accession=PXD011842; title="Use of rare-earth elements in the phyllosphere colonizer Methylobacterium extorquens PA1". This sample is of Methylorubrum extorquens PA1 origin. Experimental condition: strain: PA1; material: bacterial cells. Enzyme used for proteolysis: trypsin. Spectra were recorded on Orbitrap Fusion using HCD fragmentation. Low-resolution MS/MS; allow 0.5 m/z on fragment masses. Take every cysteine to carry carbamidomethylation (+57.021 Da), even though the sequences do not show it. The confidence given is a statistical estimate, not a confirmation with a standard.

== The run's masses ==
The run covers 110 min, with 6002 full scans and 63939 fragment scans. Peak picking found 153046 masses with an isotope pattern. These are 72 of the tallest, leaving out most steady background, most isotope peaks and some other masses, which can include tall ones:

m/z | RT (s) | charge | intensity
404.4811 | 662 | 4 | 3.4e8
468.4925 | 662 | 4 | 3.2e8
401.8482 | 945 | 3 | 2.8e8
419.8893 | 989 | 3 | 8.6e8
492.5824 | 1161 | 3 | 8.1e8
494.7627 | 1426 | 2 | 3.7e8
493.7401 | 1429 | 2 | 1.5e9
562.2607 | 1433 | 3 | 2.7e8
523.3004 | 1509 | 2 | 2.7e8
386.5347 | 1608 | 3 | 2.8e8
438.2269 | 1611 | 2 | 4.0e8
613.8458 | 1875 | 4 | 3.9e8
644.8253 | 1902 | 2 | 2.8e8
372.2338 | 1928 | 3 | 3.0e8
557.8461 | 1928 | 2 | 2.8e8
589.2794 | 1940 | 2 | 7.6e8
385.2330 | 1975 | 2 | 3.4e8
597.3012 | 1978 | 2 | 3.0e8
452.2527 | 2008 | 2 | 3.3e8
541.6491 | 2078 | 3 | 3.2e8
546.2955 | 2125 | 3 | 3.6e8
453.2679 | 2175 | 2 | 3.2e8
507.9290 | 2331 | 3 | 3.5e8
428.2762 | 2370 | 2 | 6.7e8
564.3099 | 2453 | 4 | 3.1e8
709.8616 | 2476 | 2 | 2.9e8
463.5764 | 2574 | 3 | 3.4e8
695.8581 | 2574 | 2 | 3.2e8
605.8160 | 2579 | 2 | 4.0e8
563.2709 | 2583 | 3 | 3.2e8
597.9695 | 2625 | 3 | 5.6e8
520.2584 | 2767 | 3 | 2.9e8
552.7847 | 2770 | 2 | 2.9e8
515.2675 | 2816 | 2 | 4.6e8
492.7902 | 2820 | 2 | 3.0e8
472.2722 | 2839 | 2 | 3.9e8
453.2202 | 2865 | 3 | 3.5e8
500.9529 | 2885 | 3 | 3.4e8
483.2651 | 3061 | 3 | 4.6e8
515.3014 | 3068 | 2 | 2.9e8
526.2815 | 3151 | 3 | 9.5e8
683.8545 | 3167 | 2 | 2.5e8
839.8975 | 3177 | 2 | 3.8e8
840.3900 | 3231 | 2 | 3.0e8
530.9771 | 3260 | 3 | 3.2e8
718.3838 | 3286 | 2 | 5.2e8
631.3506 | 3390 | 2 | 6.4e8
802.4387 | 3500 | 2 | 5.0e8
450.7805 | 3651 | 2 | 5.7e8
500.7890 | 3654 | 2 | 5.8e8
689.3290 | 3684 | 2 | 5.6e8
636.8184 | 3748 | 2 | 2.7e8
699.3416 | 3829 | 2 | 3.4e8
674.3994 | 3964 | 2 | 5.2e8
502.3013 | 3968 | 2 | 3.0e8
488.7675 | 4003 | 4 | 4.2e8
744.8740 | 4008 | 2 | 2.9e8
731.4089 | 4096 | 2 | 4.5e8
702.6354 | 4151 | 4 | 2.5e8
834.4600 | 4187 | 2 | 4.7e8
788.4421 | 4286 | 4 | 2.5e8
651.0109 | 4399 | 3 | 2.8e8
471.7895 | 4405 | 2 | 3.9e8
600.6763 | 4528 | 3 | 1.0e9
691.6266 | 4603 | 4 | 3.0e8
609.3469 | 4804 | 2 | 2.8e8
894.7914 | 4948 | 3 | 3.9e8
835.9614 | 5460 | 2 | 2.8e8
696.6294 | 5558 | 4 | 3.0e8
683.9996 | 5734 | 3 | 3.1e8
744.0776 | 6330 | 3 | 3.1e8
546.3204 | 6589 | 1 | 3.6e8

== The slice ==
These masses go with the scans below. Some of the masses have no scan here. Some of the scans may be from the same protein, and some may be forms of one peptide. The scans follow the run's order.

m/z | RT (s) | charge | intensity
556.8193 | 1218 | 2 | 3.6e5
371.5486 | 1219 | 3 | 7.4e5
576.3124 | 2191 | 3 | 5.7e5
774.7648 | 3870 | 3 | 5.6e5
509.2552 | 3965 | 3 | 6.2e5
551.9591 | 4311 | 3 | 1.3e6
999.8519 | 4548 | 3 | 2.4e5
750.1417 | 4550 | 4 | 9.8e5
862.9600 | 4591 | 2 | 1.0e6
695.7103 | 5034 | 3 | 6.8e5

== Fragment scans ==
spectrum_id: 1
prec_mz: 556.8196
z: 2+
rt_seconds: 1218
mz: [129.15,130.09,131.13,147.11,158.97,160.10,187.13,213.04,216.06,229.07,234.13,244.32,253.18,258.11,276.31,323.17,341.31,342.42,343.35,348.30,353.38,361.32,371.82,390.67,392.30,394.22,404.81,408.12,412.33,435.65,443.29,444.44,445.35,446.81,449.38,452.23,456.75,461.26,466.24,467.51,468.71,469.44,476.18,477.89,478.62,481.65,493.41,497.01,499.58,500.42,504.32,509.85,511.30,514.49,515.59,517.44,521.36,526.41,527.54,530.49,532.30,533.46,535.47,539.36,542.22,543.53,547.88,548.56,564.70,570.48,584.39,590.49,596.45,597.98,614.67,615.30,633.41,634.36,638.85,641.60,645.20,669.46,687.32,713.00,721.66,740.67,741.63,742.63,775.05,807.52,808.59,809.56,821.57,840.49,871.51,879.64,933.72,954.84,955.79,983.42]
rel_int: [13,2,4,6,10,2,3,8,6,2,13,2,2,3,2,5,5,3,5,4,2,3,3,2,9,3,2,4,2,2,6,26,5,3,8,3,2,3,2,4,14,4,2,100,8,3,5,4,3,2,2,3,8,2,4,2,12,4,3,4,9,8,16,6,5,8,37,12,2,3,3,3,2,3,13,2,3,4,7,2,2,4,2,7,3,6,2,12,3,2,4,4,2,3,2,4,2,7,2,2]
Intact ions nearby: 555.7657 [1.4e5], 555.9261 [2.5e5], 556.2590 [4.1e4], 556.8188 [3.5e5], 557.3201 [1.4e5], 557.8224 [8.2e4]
Peaks accounted for: 129.15 y1-H2O+; 131.13 a2+; 147.11 y1+; 158.97 b2+; 234.13 y2+; 343.35 a4+; 353.38 b4-H2O+; 444.44 y4+; 445.35 y4+ iso1; 477.89 y9++; 521.36 y10++; 543.53 y5+; 547.88 precursor-H2O++; 570.48 b6+; 614.67 y6+; 669.46 b7+; 742.63 y7+; 879.64 b9+
Peptide call: ASPDKAVPLSK
Assignment confidence: firm, 99%
Alternative assignments: n/a
From: DegQ family serine endoprotease (KEC54_12565, A0A1P8QUM7, Methylorubrum extorquens)

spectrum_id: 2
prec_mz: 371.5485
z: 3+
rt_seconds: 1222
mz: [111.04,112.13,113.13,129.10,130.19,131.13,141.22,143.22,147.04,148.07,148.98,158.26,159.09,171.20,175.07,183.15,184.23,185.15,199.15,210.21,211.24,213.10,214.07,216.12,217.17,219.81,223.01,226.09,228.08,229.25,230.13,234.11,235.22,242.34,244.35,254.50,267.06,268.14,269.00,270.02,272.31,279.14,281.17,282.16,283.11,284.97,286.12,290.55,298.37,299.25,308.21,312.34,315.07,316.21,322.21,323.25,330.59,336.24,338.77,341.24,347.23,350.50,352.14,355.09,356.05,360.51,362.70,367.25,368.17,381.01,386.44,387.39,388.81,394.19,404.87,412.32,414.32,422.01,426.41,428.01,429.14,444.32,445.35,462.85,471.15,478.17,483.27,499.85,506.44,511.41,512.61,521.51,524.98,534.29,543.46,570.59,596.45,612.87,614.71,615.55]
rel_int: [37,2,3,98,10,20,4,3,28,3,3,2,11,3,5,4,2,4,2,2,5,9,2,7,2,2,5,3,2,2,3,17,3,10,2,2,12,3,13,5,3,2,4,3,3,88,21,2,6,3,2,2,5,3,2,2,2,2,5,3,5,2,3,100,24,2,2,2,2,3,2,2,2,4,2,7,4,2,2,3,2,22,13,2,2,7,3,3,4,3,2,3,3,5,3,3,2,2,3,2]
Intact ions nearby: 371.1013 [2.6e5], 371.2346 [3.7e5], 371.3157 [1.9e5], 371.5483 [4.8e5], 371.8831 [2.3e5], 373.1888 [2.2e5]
The same neutral mass as scan 1, at another charge and at about the same time. Shared peaks include scan 1's b2+, y1+, y2+ and y4+.
Peaks accounted for: 129.10 y1-H2O+; 131.13 a2+; 147.04 y1+; 159.09 b2+; 234.11 y2+; 347.23 y3+; 444.32 y4+
Peptide call: ASPDKAVPLSK
Assignment confidence: firm, 99%
Alternative assignments: n/a
From: DegQ family serine endoprotease (KEC54_12565, A0A1P8QUM7, Methylorubrum extorquens)

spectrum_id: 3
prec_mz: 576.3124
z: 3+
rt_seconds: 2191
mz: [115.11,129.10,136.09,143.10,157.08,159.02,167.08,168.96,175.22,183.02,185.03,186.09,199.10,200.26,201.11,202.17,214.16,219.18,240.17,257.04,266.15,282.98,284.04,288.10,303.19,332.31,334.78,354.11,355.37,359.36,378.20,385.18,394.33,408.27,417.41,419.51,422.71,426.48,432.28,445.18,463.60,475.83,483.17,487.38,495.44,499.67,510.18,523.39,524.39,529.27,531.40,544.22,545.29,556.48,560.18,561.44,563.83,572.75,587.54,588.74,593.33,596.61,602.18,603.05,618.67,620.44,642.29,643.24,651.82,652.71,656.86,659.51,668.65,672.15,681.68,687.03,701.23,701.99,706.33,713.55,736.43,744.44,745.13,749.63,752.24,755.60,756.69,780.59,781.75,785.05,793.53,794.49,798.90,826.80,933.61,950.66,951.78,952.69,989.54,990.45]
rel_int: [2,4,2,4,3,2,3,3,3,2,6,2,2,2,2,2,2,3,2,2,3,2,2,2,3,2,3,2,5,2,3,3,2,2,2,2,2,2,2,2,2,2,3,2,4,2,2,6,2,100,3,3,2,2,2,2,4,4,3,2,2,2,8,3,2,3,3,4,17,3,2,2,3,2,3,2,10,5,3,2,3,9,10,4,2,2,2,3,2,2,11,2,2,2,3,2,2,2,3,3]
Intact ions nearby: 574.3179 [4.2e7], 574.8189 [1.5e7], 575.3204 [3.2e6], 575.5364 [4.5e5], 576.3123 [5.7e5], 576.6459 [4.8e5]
Peaks accounted for: 115.11 a2+; 136.09 immonium Y; 143.10 b2+; 175.22 y1+; 303.19 y2+; 432.28 y3+; 529.27 y14+++; 531.40 y4+; 651.82 y11++; 701.23 y12++; 744.44 y13++; 989.54 y8+
Peptide call: AAPSVVNVYASHVEKR
Assignment confidence: firm, 99%
Alternative assignments: n/a
From: DegQ family serine endoprotease (KEC54_12565, A0A1P8QUM7, Methylorubrum extorquens)

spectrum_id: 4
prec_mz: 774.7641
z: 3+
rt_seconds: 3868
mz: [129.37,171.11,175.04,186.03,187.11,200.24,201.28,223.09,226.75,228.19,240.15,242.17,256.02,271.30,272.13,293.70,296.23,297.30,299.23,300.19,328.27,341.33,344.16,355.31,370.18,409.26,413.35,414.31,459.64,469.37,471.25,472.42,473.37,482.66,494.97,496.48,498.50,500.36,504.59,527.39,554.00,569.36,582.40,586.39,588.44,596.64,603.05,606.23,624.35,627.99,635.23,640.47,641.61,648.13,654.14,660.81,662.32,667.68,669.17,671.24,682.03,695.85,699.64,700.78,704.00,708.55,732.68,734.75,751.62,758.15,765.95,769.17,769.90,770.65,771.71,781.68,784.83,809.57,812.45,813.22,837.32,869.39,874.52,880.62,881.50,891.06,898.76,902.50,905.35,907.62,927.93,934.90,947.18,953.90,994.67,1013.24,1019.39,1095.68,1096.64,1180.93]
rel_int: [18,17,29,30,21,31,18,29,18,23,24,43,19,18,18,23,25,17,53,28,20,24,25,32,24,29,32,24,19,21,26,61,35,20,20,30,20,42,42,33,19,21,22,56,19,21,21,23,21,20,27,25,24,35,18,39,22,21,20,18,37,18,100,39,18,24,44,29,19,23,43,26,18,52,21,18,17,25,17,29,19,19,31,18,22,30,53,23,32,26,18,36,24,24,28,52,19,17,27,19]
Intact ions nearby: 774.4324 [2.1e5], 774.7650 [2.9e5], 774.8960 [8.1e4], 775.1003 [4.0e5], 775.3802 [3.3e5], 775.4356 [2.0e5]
Peaks accounted for: 175.04 y1+; 186.03 b2+; 271.30 a3+; 299.23 b3+; 413.35 b4+; 472.42 y4+; 500.36 y9++; 586.39 y5+; 606.23 b12++; 635.23 y12++; 699.64 y6+; 700.78 y6+ iso1; 769.17 precursor-H2O+++; 770.65 y7+; 771.71 y7+ iso1; 869.39 b17++; 880.62 y8-H2O+; 898.76 y8+; 905.35 y17++
Peptide call: ANLNTPEKVSVGLTQAINPVTR
Assignment confidence: firm, 99%
Alternative assignments: n/a
From: Outer membrane protein transport protein (KEC54_22555, A0AAX3WCI3, Methylorubrum extorquens)

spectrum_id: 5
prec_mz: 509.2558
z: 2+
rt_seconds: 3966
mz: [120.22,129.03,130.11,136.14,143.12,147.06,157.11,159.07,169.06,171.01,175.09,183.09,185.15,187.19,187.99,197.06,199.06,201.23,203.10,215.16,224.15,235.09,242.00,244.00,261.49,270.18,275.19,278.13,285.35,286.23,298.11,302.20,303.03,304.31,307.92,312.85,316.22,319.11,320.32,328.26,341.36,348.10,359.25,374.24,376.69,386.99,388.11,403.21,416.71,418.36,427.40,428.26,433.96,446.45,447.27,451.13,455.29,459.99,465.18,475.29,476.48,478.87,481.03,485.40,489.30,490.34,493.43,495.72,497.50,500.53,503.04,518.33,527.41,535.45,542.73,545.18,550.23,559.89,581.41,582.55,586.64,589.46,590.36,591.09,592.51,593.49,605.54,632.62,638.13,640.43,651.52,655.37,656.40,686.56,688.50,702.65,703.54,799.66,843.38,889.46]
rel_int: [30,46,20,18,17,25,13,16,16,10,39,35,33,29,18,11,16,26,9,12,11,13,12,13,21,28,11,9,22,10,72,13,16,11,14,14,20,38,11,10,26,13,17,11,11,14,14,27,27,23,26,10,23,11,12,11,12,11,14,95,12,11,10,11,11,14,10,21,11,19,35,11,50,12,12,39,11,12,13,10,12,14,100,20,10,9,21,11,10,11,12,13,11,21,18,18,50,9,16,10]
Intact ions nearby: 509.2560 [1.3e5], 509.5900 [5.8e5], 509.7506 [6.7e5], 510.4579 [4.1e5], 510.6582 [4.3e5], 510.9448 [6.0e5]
Peaks accounted for: no ion series assigned
Peptide call: unidentified

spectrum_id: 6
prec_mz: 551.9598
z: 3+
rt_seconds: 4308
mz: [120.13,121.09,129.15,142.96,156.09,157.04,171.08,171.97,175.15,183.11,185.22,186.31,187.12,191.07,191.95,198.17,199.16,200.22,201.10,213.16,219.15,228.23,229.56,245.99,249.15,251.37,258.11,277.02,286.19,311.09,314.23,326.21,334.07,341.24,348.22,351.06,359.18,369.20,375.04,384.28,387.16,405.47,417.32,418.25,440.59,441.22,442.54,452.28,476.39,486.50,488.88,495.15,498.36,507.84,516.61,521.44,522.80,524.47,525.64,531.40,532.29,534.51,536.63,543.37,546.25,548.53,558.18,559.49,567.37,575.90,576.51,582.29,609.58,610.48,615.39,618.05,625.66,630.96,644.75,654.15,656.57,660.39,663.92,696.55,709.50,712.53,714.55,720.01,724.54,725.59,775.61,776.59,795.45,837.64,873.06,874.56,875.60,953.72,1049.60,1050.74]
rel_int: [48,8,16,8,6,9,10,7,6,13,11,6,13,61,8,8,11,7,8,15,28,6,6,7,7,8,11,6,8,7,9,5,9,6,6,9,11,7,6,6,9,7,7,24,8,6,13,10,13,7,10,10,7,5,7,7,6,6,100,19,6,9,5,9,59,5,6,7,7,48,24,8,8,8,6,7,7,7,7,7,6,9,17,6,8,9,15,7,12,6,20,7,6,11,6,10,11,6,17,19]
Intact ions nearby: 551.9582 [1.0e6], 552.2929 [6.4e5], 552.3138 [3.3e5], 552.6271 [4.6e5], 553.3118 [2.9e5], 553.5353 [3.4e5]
Peaks accounted for: 120.13 immonium F; 175.15 y1+; 191.07 a2+; 219.15 b2+; 228.23 y2-H2O+; 348.22 b3+; 359.18 y3+; 387.16 b4-H2O+; 525.64 y9++; 546.25 precursor-H2O+++; 575.90 y10++; 609.58 y5+; 625.66 y11++; 654.15 y12++; 724.54 y6+; 725.59 y6+ iso1; 837.64 y7+; 1049.60 y9+
Peptide call: AFEGVTPDLDLHLAR
Assignment confidence: firm, 99%
Alternative assignments: n/a
From: Probable branched-chain-amino-acid aminotransferase (KEC54_26370, A0AAX3WG79, Methylorubrum extorquens)

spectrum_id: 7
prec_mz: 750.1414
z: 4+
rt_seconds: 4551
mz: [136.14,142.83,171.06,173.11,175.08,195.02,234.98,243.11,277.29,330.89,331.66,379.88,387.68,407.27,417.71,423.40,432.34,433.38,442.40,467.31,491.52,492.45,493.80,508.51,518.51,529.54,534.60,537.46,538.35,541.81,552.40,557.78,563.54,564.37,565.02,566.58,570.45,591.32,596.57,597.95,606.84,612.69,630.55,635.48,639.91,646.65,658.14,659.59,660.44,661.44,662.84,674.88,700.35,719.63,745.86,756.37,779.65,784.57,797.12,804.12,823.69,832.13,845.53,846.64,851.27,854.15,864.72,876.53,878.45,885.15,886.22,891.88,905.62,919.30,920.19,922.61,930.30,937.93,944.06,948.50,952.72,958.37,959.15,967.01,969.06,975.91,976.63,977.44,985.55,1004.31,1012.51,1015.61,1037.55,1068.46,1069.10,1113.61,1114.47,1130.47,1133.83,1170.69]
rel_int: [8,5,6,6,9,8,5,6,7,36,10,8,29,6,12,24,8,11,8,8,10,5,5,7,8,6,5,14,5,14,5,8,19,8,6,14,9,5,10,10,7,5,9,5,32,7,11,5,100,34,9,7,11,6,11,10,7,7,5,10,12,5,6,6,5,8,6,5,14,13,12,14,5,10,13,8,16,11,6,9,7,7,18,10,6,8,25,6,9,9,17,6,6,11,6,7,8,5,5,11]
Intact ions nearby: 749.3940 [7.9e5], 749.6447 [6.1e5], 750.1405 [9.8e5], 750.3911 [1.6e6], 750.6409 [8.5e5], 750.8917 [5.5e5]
Peaks accounted for: 136.14 immonium Y; 175.08 y1+; 195.02 b2+; 330.89 y6++; 407.27 b4+; 432.34 b9++; 563.54 y5+; 564.37 y5+ iso1; 570.45 b11++; 660.44 y6+; 661.44 y6+ iso1; 745.86 precursor-H2O++++; 756.37 y7-NH3+; 919.30 b19++; 930.30 y19++; 975.91 b20++; 976.63 b10+; 977.44 b10+ iso1; 1004.31 b21++; 1068.46 y21++ or b22-H2O++
Peptide call: GHLVGINTAIYSQSGGSHGIGFAIPASMVR
Assignment confidence: firm, 99%
Alternative assignments: n/a
From: DegQ family serine endoprotease (KEC54_12565, A0A1P8QUM7, Methylorubrum extorquens)

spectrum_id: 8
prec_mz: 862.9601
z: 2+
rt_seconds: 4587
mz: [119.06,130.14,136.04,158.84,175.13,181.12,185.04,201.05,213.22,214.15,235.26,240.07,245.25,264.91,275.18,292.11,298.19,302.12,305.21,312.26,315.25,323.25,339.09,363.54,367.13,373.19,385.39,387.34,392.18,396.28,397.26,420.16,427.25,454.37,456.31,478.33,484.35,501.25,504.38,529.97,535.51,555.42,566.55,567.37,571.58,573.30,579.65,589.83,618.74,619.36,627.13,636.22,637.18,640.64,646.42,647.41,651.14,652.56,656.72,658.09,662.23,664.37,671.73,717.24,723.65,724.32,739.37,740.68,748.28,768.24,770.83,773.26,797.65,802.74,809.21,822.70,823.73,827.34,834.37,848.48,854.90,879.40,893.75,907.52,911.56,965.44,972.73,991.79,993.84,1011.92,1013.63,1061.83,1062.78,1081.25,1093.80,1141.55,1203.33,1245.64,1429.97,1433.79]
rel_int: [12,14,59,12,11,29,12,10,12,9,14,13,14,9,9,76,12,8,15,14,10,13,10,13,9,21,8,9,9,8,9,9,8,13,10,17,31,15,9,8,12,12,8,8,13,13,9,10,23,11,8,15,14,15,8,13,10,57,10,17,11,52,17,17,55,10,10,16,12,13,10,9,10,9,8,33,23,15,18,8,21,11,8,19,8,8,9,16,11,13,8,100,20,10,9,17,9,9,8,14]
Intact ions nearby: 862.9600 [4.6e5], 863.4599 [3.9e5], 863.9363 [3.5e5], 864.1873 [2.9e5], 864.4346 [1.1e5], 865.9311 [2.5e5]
Peaks accounted for: 175.13 y1+; 275.18 b2-NH3+; 292.11 b2+; 387.34 y3+; 478.33 b3+; 484.35 y4+; 555.42 y5+; 646.42 b5-H2O+; 647.41 b5-NH3+; 652.56 y6+; 664.37 b5+; 723.65 y7+; 822.70 y8+; 893.75 y9+; 1061.83 y11+; 1062.78 y11+ iso1; 1433.79 y14+ or b14-H2O+
Peptide call: YQWDAPAAVAPAPLVR
Assignment confidence: firm, 99%
Alternative assignments: n/a
From: Outer membrane protein transport protein (KEC54_22555, A0AAX3WCI3, Methylorubrum extorquens)

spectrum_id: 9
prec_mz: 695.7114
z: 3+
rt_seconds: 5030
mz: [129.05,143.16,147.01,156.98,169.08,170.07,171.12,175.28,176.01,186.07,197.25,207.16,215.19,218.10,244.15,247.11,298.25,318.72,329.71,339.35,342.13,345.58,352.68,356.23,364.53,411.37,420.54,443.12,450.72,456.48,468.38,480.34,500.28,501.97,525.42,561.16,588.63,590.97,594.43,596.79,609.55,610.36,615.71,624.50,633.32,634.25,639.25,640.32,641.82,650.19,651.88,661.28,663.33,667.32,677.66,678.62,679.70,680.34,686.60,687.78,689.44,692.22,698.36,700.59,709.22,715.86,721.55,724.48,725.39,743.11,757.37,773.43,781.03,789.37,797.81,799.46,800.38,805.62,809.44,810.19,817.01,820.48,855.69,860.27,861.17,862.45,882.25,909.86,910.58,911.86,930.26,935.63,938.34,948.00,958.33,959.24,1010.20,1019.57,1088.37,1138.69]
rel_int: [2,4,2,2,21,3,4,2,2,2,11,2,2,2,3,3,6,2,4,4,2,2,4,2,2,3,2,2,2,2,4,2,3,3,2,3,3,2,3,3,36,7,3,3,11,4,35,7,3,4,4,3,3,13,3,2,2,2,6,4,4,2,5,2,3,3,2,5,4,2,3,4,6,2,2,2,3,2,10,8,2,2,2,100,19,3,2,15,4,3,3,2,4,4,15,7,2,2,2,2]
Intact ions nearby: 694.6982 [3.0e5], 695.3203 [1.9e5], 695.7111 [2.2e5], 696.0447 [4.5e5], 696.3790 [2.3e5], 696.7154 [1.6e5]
Peaks accounted for: 143.16 a2+; 171.12 b2+; 468.38 b5+; 609.55 y10++; 639.25 y17+++; 667.32 y11++; 724.48 y12++; 781.03 y13++; 809.44 y14++; 860.27 y15++; 909.86 y16++; 958.33 y17++
Peptide call: VAPVTGLDDVRFEPGPLFR
Assignment confidence: firm, 99%
Alternative assignments: n/a
From: Probable branched-chain-amino-acid aminotransferase (KEC54_26370, A0AAX3WG79, Methylorubrum extorquens)

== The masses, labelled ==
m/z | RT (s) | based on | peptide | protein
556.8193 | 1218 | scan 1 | ASPDKAVPLSK | DegQ family serine endoprotease (A0A1P8QUM7)
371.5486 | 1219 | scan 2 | ASPDKAVPLSK | DegQ family serine endoprotease (A0A1P8QUM7)
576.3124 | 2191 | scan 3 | AAPSVVNVYASHVEKR | DegQ family serine endoprotease (A0A1P8QUM7)
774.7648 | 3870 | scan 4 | ANLNTPEKVSVGLTQAINPVTR | Outer membrane protein transport protein (A0AAX3WCI3)
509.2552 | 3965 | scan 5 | unlabelled | -
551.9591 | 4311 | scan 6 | AFEGVTPDLDLHLAR | Probable branched-chain-amino-acid aminotransferase (A0AAX3WG79)
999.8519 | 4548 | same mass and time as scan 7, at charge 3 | GHLVGINTAIYSQSGGSHGIGFAIPASMVR | DegQ family serine endoprotease (A0A1P8QUM7)
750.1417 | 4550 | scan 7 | GHLVGINTAIYSQSGGSHGIGFAIPASMVR | DegQ family serine endoprotease (A0A1P8QUM7)
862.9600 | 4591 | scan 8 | YQWDAPAAVAPAPLVR | Outer membrane protein transport protein (A0AAX3WCI3)
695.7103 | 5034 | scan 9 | VAPVTGLDDVRFEPGPLFR | Probable branched-chain-amino-acid aminotransferase (A0AAX3WG79)

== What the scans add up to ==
- Scans 1, 2, 3 and 7: 3 peptides of DegQ family serine endoprotease (KEC54_12565, A0A1P8QUM7, Methylorubrum extorquens). These scans cover residues 37-47, 61-76 and 243-272 of its 488 residues.
- Scans 4 and 8: 2 peptides of Outer membrane protein transport protein (KEC54_22555, A0AAX3WCI3, Methylorubrum extorquens). These scans cover residues 261-282 and 424-439 of its 441 residues.
- Scans 6 and 9: 2 peptides of Probable branched-chain-amino-acid aminotransferase (KEC54_26370, A0AAX3WG79, Methylorubrum extorquens). These scans cover residues 43-57 and 255-273 of its 288 residues.